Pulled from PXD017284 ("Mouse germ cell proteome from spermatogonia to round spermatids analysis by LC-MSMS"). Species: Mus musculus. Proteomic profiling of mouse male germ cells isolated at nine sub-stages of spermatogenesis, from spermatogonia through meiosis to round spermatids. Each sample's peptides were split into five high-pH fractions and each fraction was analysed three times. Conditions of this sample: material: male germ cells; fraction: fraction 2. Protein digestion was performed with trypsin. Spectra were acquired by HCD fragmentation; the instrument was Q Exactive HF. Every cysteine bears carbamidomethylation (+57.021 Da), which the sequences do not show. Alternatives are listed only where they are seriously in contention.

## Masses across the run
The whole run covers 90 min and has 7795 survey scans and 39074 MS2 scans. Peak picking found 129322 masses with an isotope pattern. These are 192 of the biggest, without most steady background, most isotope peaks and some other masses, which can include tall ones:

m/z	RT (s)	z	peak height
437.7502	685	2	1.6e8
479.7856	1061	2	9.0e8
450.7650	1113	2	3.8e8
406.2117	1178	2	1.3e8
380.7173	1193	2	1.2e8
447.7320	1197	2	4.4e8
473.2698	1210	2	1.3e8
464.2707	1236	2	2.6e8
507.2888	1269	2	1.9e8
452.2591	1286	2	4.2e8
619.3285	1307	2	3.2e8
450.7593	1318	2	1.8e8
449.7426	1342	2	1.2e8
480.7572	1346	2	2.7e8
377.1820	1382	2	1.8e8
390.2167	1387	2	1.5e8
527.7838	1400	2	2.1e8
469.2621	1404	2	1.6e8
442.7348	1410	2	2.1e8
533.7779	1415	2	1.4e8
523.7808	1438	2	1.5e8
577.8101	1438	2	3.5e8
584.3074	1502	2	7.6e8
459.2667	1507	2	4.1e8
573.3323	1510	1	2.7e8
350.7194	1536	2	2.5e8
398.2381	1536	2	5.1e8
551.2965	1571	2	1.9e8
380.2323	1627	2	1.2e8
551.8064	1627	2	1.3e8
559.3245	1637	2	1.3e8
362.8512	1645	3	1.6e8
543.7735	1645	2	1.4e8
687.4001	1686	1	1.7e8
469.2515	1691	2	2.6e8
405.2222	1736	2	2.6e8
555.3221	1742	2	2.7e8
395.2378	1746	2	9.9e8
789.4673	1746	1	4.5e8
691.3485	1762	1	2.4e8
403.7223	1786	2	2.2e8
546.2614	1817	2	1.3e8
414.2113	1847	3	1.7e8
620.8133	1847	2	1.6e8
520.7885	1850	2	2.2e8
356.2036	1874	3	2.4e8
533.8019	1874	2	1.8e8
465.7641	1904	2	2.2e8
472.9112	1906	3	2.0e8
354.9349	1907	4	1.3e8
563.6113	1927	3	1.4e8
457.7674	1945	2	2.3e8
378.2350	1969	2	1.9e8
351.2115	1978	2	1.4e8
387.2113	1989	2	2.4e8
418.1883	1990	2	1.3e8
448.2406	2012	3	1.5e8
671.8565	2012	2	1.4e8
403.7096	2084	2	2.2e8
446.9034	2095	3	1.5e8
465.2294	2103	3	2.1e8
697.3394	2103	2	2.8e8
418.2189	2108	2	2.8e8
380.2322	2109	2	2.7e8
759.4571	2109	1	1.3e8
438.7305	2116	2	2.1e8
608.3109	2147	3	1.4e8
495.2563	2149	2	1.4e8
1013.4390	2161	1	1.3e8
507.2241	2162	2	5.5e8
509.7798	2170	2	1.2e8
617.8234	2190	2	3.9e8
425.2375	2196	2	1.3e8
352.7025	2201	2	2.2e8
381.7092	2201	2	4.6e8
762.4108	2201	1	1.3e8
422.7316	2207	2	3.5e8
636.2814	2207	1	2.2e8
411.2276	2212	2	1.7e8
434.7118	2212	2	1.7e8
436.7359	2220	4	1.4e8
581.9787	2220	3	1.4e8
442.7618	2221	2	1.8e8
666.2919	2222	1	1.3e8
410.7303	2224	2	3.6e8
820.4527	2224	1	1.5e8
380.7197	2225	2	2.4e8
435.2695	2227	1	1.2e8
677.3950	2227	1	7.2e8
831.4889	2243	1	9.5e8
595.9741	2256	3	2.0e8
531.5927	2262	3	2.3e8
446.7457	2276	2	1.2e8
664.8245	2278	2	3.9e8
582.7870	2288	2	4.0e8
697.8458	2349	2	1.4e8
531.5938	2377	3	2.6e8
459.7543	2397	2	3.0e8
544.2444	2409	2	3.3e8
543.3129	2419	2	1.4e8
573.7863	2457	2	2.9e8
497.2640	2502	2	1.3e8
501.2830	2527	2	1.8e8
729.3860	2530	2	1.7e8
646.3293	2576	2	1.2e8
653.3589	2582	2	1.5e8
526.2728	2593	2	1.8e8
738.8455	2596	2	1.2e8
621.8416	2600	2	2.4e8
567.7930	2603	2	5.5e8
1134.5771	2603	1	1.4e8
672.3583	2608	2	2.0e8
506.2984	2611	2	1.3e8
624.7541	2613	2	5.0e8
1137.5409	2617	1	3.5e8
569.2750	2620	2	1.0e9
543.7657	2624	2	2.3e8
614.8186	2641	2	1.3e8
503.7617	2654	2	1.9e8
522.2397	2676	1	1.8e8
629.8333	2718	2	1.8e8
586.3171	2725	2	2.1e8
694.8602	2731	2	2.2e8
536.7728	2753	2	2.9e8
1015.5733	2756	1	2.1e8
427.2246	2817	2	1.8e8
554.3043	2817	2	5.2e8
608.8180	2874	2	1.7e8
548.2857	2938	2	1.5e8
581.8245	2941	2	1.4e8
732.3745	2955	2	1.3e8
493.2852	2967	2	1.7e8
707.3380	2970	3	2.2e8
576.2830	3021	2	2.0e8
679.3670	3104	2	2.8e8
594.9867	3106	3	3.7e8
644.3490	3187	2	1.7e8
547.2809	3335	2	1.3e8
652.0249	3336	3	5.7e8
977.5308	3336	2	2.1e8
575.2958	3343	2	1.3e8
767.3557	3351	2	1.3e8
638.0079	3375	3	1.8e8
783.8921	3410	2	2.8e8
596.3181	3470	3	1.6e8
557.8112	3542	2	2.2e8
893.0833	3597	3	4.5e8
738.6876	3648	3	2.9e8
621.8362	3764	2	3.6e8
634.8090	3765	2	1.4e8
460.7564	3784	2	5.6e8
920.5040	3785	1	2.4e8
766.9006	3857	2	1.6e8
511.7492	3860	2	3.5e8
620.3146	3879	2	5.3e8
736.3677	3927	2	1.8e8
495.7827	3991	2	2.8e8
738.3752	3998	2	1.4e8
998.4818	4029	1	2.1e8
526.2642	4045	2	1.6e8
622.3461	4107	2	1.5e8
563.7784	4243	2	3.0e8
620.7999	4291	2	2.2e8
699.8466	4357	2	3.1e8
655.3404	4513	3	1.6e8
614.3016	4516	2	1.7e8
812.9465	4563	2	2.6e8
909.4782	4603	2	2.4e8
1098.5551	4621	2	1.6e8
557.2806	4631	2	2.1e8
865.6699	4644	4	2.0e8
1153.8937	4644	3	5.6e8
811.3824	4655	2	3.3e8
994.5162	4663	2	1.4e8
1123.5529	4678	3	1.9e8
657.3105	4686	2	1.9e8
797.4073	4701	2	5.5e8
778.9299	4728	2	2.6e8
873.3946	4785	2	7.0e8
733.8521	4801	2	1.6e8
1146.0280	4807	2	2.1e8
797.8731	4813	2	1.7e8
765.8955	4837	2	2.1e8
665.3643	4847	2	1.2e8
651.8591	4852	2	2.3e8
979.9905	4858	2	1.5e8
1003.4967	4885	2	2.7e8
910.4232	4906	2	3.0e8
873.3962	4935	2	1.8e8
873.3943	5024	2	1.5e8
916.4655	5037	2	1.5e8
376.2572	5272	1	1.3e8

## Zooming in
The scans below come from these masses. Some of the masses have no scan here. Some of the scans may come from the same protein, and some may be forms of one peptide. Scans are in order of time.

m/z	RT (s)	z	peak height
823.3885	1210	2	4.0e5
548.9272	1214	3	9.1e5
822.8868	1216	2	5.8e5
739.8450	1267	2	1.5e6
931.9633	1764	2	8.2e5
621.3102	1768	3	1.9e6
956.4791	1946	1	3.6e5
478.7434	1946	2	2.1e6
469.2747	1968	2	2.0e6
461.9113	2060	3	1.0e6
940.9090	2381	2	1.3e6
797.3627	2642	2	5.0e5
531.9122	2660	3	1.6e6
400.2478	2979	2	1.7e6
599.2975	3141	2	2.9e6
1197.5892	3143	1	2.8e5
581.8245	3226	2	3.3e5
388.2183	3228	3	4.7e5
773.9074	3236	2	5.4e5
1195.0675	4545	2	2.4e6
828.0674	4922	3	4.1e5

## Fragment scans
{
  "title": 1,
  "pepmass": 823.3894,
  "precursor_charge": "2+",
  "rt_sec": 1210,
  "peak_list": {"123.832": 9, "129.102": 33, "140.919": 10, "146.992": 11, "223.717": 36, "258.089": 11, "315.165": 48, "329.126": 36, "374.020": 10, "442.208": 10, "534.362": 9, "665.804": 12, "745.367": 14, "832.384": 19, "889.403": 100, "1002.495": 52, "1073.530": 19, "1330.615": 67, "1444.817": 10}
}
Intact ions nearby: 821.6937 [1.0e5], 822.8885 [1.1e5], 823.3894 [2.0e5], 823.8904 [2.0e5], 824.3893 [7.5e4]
Assigned peaks: 889.403 y11, 1330.615 y15, 1002.495 y12, 315.165 b3, 329.126 int(APC), 1073.530 y13, 832.384 y10, 745.367 y9, 665.804 y15^2, 258.089 int(PC), 442.208 b9-NH3^2
Candidate: KDAPCALGSGGASGSGPR selected as M+1, probability 90%

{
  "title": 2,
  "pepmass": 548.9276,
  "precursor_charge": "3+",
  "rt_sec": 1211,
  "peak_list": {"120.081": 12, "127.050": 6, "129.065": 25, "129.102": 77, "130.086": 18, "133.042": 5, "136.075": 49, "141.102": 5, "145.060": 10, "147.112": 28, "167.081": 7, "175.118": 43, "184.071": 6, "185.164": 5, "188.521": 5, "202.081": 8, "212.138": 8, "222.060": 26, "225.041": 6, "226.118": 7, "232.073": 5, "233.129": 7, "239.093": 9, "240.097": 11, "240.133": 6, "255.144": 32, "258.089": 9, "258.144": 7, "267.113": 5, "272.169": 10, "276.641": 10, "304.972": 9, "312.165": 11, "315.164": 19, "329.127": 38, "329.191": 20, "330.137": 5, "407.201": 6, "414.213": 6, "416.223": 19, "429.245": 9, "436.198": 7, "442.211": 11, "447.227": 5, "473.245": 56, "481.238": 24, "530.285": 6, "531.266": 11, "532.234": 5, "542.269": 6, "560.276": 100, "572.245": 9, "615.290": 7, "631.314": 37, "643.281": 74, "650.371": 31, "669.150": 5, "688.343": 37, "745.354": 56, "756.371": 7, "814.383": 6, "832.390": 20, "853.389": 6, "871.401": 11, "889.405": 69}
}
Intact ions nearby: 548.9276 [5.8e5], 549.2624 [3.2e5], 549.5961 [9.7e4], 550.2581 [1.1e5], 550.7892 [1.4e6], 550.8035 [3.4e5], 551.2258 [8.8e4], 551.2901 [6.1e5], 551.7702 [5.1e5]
Assigned peaks: 560.276 y6, 643.281 b6, 889.405 y11, 745.354 y9, 473.245 y5, 175.118 y1, 329.127 int(APC), 631.314 y7, 688.343 y8, 255.144 y2-NH3, 129.065 int(GA), 832.390 y10, 329.191 y3, 315.164 b3, 416.223 y4, 312.165 y3-NH3, 871.401 y11-H2O, 442.211 int(PCAL), 145.060 int(GS), 272.169 y2, 258.089 int(PC), 572.245 b5, 202.081 int(GSG), 756.371 b7, 615.290 a6, 258.144 int(LGS), 226.118 b2-H2O, 436.198 y11-H2O^2, 814.383 y10-H2O, 407.201 b8^2, 184.071 int(GSG-H2O), 542.269 y6-H2O, 127.050 int(GS-H2O), 240.133 int(LGS-H2O), 133.042 immonium C(cam), 232.073 int(CA)
Candidate: KDAPCALGSGGASGSGPR, probability 99%

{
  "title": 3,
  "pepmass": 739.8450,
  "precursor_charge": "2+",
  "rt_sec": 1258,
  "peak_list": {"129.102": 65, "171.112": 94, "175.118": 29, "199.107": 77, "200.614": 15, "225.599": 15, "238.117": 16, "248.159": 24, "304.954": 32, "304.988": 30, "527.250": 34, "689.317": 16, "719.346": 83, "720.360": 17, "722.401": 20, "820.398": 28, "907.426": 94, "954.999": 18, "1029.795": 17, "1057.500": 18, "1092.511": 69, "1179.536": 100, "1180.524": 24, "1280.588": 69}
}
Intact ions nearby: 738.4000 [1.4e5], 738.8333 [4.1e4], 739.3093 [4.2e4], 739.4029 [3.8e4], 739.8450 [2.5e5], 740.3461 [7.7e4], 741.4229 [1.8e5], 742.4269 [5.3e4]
Assigned peaks: 1179.536 y11, 171.112 a2, 907.426 y8, 719.346 y6, 199.107 b2, 1280.588 y12, 1092.511 y10, 175.118 y1, 820.398 y7, 689.317 y13^2
Candidate: TPTSGQSTPICSSR, probability 99%

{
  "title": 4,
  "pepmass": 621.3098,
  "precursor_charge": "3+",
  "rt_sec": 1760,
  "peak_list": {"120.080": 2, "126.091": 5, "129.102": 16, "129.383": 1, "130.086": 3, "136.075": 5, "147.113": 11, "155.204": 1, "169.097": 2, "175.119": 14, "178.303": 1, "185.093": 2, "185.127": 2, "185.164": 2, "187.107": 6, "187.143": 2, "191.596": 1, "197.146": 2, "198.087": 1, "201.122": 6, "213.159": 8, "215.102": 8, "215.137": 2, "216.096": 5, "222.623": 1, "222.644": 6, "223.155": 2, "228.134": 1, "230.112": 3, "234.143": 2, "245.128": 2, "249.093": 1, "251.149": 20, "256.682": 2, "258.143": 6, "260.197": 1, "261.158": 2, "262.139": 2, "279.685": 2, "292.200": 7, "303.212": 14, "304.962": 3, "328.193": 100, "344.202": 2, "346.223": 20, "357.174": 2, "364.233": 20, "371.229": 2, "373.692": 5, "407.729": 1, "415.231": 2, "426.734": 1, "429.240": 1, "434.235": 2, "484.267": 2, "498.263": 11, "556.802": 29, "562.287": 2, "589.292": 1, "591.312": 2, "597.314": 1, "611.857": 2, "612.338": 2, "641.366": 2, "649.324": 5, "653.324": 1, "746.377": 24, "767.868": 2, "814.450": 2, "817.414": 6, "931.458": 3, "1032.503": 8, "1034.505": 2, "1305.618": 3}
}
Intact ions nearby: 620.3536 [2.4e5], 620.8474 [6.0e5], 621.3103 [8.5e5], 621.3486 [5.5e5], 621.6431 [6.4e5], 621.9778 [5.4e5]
Assigned peaks: 746.377 y7, 303.212 y2, 175.119 y1, 215.102 b2, 1032.503 y10, 817.414 y8, 187.107 a2, 201.122 int(VT), 373.692 y7^2, 649.324 y6, 216.096 int(QS), 230.112 int(TQ), 931.458 precursor^2, 215.137 int(LT), 767.868 y15^2, 169.097 int(AP), 187.143 int(LT-CO), 185.093 int(PS), 562.287 y5, 653.324 y13^2, 198.087 int(QS-H2O)
Candidate: VDLTQSSVTNAPSGSDKR, probability 99%

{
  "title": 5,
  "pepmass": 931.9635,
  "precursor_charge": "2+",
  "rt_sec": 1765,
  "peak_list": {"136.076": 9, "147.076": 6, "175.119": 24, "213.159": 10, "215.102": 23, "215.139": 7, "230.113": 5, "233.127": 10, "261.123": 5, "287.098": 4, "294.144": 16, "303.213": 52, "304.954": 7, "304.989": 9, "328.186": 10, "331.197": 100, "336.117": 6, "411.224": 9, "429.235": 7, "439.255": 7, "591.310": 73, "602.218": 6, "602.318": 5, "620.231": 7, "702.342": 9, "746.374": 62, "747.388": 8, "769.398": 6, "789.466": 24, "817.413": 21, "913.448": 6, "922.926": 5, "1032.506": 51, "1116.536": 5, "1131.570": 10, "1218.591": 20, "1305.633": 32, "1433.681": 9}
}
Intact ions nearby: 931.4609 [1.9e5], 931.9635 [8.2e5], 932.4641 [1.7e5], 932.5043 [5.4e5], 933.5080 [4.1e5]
Assigned peaks: 746.374 y7, 303.213 y2, 1032.506 y10, 1305.633 y13, 175.119 y1, 215.102 b2, 817.413 y8, 1218.591 y12, 328.186 b3, 1131.570 y11, 1433.681 y14, 411.224 b4-H2O, 429.235 b4, 215.139 int(LT), 913.448 b9-H2O, 1116.536 b11, 230.113 int(TQ)
Candidate: VDLTQSSVTNAPSGSDKR selected as M+1, probability 99%

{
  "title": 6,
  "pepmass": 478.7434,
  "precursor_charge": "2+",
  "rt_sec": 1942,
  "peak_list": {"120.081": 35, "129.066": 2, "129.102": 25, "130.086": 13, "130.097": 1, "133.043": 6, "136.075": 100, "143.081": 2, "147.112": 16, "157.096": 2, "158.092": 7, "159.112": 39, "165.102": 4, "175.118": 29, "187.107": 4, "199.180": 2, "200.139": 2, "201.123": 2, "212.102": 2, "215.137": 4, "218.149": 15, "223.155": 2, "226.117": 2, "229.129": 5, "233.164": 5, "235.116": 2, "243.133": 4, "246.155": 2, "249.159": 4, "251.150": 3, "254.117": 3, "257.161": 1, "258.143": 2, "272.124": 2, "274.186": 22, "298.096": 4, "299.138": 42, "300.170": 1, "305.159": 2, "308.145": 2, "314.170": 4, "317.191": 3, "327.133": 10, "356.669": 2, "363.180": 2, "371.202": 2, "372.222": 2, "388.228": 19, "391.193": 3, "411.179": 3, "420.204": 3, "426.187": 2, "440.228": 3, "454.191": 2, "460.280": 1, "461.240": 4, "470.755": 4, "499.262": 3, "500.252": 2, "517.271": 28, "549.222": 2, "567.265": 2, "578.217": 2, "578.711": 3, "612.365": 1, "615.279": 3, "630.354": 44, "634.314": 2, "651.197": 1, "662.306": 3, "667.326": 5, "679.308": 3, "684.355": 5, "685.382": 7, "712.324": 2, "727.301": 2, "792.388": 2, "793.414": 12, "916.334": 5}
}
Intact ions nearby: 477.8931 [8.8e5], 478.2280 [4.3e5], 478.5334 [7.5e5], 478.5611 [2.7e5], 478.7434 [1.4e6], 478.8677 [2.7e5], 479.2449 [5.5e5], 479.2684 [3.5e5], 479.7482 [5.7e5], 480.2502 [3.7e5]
Assigned peaks: 136.075 immonium Y, 630.354 y6, 299.138 a2, 175.118 y1, 517.271 y5, 388.228 y4, 793.414 y7, 327.133 b2, 158.092 y1-NH3, 229.129 y2-NH3, 243.133 int(IE), 314.170 int(IEA), 215.137 int(IE-CO), 499.262 y5-H2O, 317.191 y3, 371.202 y4-NH3, 246.155 y2, 143.081 int(AA), 272.124 int(EAA)
Candidate: YYIEAAAR, probability 99%

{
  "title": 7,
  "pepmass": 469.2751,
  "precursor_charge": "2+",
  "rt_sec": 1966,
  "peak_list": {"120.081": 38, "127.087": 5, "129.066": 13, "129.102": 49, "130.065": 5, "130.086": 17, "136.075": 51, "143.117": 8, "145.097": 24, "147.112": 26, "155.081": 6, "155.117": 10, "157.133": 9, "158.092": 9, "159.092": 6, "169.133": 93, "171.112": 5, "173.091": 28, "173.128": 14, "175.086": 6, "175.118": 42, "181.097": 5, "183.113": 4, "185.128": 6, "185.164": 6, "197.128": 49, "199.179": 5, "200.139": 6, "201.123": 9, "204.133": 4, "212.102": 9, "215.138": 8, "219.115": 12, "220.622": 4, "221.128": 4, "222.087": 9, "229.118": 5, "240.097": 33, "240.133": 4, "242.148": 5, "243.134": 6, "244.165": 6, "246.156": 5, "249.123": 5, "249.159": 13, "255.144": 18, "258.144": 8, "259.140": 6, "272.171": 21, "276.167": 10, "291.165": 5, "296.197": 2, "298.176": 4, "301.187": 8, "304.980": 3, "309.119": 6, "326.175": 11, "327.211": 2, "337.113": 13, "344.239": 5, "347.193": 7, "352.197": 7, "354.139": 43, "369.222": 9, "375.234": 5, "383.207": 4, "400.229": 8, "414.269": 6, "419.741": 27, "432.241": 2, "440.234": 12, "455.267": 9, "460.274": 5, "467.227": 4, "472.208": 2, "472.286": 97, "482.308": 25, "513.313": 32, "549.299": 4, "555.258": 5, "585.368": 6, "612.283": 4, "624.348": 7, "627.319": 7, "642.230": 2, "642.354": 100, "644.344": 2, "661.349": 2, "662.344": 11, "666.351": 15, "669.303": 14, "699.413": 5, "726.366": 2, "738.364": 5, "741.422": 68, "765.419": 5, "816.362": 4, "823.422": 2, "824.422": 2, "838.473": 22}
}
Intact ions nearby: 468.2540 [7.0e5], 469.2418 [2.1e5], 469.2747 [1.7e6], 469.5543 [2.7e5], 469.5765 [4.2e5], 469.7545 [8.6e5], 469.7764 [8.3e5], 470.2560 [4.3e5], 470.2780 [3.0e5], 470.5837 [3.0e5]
Assigned peaks: 642.354 y5, 169.133 a2, 741.422 y6, 197.128 b2, 175.118 y1, 513.313 y4, 419.741 y7^2, 838.473 y7, 272.171 y2, 255.144 y2-NH3, 158.092 y1-NH3, 400.229 y3, 624.348 y5-H2O, 460.274 precursor-H2O^2, 383.207 y3-NH3, 296.197 b3
Candidate: VPVELQPR, probability 99%

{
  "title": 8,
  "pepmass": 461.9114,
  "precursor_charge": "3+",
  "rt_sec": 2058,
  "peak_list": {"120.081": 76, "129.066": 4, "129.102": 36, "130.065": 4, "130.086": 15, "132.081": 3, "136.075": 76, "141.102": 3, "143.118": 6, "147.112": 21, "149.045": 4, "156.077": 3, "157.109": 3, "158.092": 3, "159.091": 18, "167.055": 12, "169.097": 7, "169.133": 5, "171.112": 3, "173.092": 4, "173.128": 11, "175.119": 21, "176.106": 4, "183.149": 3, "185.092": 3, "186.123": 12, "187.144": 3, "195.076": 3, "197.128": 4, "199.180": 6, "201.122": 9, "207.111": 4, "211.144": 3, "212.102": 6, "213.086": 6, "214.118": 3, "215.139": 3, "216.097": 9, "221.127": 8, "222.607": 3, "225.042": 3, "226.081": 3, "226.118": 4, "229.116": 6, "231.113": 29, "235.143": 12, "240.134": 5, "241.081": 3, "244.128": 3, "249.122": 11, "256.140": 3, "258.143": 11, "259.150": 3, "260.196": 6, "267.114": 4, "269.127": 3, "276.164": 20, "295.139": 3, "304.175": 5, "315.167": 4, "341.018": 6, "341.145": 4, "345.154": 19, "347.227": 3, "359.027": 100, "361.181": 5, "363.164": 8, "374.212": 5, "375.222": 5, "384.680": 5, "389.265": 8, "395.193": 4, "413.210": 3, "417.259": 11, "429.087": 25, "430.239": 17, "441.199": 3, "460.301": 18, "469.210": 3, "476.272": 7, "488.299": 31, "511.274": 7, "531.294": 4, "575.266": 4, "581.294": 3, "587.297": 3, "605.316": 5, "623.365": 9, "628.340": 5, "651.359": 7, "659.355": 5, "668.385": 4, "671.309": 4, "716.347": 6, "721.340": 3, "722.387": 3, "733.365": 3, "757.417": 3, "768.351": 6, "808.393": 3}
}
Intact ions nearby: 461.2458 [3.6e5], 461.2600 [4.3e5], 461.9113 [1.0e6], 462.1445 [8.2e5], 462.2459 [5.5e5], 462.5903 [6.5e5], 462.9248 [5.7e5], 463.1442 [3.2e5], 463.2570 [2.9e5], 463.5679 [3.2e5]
Assigned peaks: 136.075 immonium Y, 120.081 immonium F, 129.102 y1-H2O, 488.299 b4, 147.112 y1, 460.301 a4, 130.086 y1-NH3, 258.143 y2-H2O, 417.259 b3, 623.365 a5, 389.265 a3, 363.164 int(AYQ), 651.359 b5, 476.272 y4, 716.347 y6-NH3, 605.316 y5, 375.222 y3, 304.175 b2, 587.297 y5-H2O, 733.365 y6
Candidate: RFIAYQETVEK, probability 99%

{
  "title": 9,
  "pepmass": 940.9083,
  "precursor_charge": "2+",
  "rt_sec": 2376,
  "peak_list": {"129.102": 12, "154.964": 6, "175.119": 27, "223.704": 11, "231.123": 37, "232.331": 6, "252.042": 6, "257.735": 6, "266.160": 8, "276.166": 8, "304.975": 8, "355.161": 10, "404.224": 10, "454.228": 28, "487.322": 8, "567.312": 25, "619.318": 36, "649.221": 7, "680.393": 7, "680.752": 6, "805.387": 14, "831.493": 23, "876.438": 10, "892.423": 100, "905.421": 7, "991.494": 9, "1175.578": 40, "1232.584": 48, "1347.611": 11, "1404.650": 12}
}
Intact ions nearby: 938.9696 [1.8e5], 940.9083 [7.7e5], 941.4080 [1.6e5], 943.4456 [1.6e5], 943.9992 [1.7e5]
Assigned peaks: 892.423 y7, 1232.584 y11, 1175.578 y10, 619.318 y5, 175.119 y1, 805.387 y6, 1404.650 y13, 1347.611 y12, 404.224 y3, 991.494 y8, 276.166 y2, 649.221 b8
Candidate: MGSGGSGDGPSVSWSQQTR, probability 99%

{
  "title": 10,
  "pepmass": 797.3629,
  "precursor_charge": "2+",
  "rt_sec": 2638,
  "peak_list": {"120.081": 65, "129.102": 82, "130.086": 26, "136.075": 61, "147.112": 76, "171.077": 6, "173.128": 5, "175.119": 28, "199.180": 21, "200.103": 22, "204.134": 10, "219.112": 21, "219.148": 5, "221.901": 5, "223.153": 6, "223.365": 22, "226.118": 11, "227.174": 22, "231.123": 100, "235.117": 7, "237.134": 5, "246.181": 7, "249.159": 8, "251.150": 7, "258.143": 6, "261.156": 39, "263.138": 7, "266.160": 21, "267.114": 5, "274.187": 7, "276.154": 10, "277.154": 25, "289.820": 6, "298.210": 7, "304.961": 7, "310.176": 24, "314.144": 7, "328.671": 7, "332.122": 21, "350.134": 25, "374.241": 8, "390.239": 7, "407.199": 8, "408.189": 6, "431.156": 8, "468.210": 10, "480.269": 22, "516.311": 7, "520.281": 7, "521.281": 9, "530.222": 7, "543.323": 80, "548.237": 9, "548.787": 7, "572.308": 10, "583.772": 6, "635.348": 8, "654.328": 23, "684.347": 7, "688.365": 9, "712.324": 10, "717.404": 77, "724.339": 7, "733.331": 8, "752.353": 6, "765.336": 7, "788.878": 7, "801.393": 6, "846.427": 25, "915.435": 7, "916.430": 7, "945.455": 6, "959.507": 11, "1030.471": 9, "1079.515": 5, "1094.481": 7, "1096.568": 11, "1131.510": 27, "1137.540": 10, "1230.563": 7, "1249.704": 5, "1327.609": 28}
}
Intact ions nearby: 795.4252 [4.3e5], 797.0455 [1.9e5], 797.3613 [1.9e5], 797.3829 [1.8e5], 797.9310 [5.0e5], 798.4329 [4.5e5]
Assigned peaks: 120.081 immonium F, 175.119 y1, 1131.510 y10, 350.134 b3, 654.328 y6, 480.269 y4, 332.122 b3-H2O, 1030.471 y9, 916.430 y8 iso1, 915.435 y8, 801.393 y7
Candidate: FSDLTDNFSSPHAR, probability 99%

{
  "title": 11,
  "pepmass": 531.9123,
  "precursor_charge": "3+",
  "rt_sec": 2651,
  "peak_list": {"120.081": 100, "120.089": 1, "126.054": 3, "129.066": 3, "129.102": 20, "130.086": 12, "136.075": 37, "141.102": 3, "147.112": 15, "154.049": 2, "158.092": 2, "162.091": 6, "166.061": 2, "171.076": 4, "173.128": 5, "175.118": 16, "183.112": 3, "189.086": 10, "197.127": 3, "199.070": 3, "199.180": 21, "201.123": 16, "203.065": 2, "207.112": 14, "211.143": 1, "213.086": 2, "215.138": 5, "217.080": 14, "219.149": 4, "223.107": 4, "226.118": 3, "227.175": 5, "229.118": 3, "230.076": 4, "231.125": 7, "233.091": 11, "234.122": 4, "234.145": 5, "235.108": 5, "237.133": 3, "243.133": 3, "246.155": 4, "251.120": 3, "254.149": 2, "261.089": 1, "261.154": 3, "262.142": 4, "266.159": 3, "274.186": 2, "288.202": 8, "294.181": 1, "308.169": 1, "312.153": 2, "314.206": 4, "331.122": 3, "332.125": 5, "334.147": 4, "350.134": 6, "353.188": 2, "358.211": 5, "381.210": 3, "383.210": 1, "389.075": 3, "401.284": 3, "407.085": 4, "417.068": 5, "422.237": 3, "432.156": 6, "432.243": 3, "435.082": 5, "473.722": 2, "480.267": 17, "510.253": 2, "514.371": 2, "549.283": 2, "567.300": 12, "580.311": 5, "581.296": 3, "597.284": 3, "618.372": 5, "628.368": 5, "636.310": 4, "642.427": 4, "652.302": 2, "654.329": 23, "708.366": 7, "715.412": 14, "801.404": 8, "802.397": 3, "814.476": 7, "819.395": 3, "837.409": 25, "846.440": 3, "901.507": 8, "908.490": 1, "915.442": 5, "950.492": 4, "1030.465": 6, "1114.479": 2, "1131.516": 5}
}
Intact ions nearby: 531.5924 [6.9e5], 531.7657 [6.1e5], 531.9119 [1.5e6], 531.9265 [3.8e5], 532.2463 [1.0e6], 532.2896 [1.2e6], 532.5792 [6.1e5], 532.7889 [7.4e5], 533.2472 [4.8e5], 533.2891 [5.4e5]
The same neutral mass as scan 10, at another charge and at about the same time. The peaks in common include that scan's b3, y1, y4, y6, y7, y8, y9 and y10.
Assigned peaks: 120.081 immonium F, 654.329 y6, 480.267 y4, 175.118 y1, 207.112 a2, 567.300 y5, 801.404 y7, 350.134 b3, 1030.465 y9, 915.442 y8, 1131.516 y10, 332.125 b3-H2O, 235.108 b2, 246.155 y2, 331.122 int(TDN), 158.092 y1-NH3, 1114.479 b10, 549.283 y5-H2O, 383.210 y3
Candidate: FSDLTDNFSSPHAR, probability 99%
Probable co-eluting peptide: YSGDQILIR, 2+, precursor 532.79. Ions: 288.202 y2, 401.284 y3, 514.371 y4, 642.427 y5, 814.476 y7, 901.507 y8

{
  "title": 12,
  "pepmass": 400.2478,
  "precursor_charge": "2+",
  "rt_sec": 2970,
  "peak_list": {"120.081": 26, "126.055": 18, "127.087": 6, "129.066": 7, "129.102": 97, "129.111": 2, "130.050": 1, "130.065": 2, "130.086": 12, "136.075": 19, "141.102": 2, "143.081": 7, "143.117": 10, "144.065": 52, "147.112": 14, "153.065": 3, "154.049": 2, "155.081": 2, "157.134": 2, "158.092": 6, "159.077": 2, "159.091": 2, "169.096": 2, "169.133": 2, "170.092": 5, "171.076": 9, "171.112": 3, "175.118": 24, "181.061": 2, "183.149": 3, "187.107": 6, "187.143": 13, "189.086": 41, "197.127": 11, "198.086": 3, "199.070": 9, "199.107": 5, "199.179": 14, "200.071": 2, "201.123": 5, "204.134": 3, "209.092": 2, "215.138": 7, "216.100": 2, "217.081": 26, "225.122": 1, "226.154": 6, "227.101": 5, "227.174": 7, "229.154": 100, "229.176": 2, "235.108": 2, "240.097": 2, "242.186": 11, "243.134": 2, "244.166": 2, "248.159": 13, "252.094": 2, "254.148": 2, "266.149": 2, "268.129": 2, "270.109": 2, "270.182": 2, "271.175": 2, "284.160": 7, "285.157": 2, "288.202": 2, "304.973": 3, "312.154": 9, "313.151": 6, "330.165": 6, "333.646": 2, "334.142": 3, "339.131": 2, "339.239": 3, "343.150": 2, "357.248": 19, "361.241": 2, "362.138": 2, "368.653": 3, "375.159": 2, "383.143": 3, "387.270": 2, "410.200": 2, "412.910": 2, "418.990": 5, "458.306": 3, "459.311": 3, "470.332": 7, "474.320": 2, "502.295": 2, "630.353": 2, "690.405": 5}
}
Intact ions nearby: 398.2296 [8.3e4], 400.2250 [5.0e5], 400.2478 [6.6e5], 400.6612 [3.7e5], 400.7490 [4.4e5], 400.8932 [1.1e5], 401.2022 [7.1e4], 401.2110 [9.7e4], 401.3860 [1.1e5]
Assigned peaks: 129.102 y1-H2O, 357.248 y3, 147.112 y1, 187.143 a2, 130.086 y1-NH3, 242.186 y2-H2O, 197.127 b2-H2O, 312.154 b3-H2O, 470.332 y4, 215.138 b2, 330.165 b3, 339.239 y3-H2O
Candidate: TLDLPLK, probability 40%; alternatively TVELLPK, probability 10%; alternatively another sequence or form, probability 50%
Different peptides fit this precursor.

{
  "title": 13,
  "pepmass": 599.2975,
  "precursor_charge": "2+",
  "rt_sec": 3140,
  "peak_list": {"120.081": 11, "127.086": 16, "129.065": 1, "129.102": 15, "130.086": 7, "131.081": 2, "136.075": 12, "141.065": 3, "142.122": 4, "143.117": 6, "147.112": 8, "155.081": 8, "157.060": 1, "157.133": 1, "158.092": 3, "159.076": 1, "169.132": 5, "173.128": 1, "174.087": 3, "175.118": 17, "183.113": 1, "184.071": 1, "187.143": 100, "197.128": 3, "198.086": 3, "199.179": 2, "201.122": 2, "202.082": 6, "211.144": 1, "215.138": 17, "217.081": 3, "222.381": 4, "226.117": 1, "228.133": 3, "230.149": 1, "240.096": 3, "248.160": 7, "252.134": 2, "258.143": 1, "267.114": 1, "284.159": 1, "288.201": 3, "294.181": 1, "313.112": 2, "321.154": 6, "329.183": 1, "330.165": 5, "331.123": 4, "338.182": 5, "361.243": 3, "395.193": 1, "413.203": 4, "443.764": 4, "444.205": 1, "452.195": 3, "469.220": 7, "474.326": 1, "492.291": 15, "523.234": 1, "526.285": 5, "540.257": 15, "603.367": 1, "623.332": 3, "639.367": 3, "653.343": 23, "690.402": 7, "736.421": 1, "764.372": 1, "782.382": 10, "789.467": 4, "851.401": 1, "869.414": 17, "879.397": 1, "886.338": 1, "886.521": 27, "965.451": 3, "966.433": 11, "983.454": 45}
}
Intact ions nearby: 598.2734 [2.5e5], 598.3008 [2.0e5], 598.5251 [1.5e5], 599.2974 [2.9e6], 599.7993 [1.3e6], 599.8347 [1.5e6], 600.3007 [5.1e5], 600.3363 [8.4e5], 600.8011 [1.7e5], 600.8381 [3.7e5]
Assigned peaks: 187.143 a2, 983.454 y8, 653.343 y5, 175.118 y1, 215.138 b2, 869.414 y7, 540.257 y4, 136.075 immonium Y, 966.433 y8-NH3, 782.382 y6, 469.220 y3, 202.082 int(NS), 321.154 y2-NH3, 338.182 y2, 330.165 int(SEL), 331.123 int(NSE), 217.081 int(SE), 452.195 y3-NH3, 965.451 y8-H2O, 174.087 int(NS-CO), 197.128 b2-H2O, 158.092 y1-NH3, 228.133 int(LN), 313.112 int(NSE-H2O), 444.205 int(LNSE), 329.183 b3, 184.071 int(NS-H2O), 764.372 y6-H2O, 523.234 y4-NH3, 851.401 y7-H2O
Candidate: TLNSELAMYR, probability 99%

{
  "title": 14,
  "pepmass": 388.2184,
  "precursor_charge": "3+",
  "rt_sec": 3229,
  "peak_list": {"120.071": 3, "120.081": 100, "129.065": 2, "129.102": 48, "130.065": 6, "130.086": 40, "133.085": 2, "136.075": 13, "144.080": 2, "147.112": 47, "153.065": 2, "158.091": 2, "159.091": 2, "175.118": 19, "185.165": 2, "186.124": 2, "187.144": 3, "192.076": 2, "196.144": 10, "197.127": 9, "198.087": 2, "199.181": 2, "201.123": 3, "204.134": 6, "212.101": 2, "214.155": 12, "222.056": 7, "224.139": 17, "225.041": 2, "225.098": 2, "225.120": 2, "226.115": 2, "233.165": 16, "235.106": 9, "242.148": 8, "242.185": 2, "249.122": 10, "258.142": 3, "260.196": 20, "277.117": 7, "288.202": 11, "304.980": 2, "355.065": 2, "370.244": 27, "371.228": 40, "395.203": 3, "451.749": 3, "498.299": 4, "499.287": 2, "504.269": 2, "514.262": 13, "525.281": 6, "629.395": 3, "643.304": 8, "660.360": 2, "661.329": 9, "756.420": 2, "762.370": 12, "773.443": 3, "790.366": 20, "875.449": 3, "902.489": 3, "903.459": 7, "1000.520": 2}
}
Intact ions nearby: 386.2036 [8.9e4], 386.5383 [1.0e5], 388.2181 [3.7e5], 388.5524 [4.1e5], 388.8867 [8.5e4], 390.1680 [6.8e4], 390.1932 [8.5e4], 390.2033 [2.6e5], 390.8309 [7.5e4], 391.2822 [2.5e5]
Assigned peaks: 120.081 immonium F, 129.102 y1-H2O, 147.112 y1, 371.228 y3-H2O, 130.086 y1-NH3, 260.196 y2, 233.165 a2, 514.262 int(ELRD), 249.122 int(FE-CO), 277.117 int(FE), 903.459 b7, 525.281 y8^2, 902.489 y7, 451.749 y7^2, 773.443 y6, 756.420 y6-NH3, 504.269 y4, 660.360 y5, 242.185 y2-H2O
Candidate: IFELRDELK, probability 99%

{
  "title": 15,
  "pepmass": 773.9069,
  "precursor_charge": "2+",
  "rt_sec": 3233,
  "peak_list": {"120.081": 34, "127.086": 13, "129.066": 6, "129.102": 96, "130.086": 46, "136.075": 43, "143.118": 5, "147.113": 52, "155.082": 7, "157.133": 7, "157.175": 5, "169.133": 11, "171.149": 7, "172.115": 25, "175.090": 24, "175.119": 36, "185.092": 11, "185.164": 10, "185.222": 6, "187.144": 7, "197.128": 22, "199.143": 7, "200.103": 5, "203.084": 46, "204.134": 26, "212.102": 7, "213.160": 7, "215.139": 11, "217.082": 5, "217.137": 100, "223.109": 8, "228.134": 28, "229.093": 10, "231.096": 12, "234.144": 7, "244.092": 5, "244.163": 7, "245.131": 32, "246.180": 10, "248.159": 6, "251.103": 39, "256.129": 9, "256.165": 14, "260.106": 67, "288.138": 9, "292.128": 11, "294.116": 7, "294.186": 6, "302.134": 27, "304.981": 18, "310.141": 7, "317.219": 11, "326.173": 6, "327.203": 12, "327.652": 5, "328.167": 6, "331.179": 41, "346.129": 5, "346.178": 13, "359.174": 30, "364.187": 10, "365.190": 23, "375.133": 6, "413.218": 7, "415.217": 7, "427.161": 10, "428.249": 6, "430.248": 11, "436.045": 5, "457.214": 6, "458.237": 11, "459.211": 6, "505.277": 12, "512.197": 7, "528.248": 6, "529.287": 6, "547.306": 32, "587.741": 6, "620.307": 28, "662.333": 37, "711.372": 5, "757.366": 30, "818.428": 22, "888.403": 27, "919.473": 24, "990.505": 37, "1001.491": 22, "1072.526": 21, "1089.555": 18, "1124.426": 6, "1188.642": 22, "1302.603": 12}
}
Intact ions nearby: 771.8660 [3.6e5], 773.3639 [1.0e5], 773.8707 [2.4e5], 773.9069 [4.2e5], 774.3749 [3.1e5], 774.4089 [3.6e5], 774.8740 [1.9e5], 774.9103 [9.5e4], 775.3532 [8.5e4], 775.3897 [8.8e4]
Assigned peaks: 129.102 y1-H2O, 260.106 b3, 147.113 y1, 130.086 y1-NH3, 203.084 b2, 331.179 a4, 990.505 y10, 662.333 y6, 547.306 y5, 359.174 b4, 204.134 y2, 175.090 a2, 919.473 y9, 818.428 y8, 1188.642 y12, 256.165 int(GVV), 317.219 y3, 430.248 a5, 458.237 b5, 288.138 int(MGV), 459.211 int(N(deam)TEI), 428.249 y4-H2O
Candidate: AMGVVVATGVN(deam)TEIGK, probability 99%

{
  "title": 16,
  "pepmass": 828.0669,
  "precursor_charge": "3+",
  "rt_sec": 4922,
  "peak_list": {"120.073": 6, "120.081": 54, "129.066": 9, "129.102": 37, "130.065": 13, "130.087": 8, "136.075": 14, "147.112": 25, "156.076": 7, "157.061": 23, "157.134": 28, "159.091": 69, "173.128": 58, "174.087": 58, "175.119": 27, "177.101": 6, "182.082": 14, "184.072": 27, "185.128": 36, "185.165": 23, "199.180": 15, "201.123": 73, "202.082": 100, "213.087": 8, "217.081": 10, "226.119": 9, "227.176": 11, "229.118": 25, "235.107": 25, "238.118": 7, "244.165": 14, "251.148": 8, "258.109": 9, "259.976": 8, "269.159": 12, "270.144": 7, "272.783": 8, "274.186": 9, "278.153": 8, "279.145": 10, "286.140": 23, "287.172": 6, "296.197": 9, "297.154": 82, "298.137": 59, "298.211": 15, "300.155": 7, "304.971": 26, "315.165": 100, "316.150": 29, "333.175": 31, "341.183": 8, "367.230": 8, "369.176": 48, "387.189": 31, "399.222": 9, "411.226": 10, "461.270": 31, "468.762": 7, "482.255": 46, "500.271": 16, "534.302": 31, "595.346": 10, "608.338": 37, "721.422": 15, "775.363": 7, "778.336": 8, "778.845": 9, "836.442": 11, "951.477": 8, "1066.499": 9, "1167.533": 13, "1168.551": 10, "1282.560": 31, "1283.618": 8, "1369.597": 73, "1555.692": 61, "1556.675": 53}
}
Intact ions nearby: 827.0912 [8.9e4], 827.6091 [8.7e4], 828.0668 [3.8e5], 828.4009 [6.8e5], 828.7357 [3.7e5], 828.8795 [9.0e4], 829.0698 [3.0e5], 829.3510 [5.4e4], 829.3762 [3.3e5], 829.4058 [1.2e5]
Assigned peaks: 315.165 b3, 202.082 b2, 297.154 b3-H2O, 1369.597 y12, 201.123 int(SI), 159.091 immonium W, 1555.692 y13, 298.137 b3-NH3, 173.128 int(SI-CO), 174.087 a2, 120.081 immonium F, 482.255 b5-NH3, 608.338 y5, 129.102 y1-H2O, 185.128 int(LA), 461.270 y4, 387.189 int(AIDS), 1282.560 y11, 333.175 y3, 316.150 y3-NH3, 157.134 int(LA-CO), 184.072 b2-H2O, 147.112 y1, 229.118 int(ID), 298.211 int(ILA), 721.422 y6, 199.180 int(IL-CO), 1167.533 y10, 227.176 int(IL), 836.442 y7, 1168.551 b21^2, 595.346 b6-NH3, 411.226 b4-NH3, 217.081 int(DT), 1066.499 y9, 778.845 y13^2 iso1, 130.087 y1-NH3, 778.336 y13^2, 951.477 y8, 300.155 int(AID), 287.172 a3
Candidate: NSILAIDSIWSDTDDDIFKGEK, probability 99%

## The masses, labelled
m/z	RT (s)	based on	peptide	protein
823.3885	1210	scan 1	KDAPCALGSGGASGSGPR selected as M+1	Cramp1
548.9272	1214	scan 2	KDAPCALGSGGASGSGPR	Cramp1
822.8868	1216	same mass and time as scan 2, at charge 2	KDAPCALGSGGASGSGPR	Cramp1
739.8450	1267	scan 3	TPTSGQSTPICSSR	UPF0711 protein C18orf21 homolog (Q5XFZ0)
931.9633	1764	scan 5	VDLTQSSVTNAPSGSDKR selected as M+1	Jmjd1c
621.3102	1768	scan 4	VDLTQSSVTNAPSGSDKR	Jmjd1c
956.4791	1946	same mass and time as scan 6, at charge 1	YYIEAAAR	UPF0711 protein C18orf21 homolog (Q5XFZ0)
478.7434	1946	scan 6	YYIEAAAR	UPF0711 protein C18orf21 homolog (Q5XFZ0)
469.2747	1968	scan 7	VPVELQPR	Cramp1
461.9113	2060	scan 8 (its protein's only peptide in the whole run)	RFIAYQETVEK	Heatr3 (rests on one peptide)
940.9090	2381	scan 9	MGSGGSGDGPSVSWSQQTR	Ccdc61
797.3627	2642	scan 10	FSDLTDNFSSPHAR	Adarb1
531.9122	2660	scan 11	FSDLTDNFSSPHAR	Adarb1
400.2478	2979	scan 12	TLDLPLK (only a guess)	-
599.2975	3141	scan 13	TLNSELAMYR	Ccdc61
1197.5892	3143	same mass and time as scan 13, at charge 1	TLNSELAMYR	Ccdc61
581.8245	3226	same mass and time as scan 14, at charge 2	IFELRDELK	Zbed5
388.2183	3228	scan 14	IFELRDELK	Zbed5
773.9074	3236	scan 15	AMGVVVATGVN(deam)TEIGK	Atp2a2
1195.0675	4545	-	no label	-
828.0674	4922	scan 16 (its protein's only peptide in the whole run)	NSILAIDSIWSDTDDDIFKGEK	Usp9y (rests on one peptide)

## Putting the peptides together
- Scans 1, 2 and 7: 2 peptides of Protein cramped-like (Cramp1, Q6PG95). These scans cover residues 93-110 and 318-325 of its 1285 residues.
- Scans 3 and 6: 2 peptides of UPF0711 protein C18orf21 homolog (Q5XFZ0). These scans cover residues 5-12 and 168-181 of its 217 residues.
- Scans 9 and 13: 2 peptides of Centrosomal protein CCDC61 (Ccdc61, Q3UJV1). These scans cover residues 269-278 and 369-387 of its 511 residues.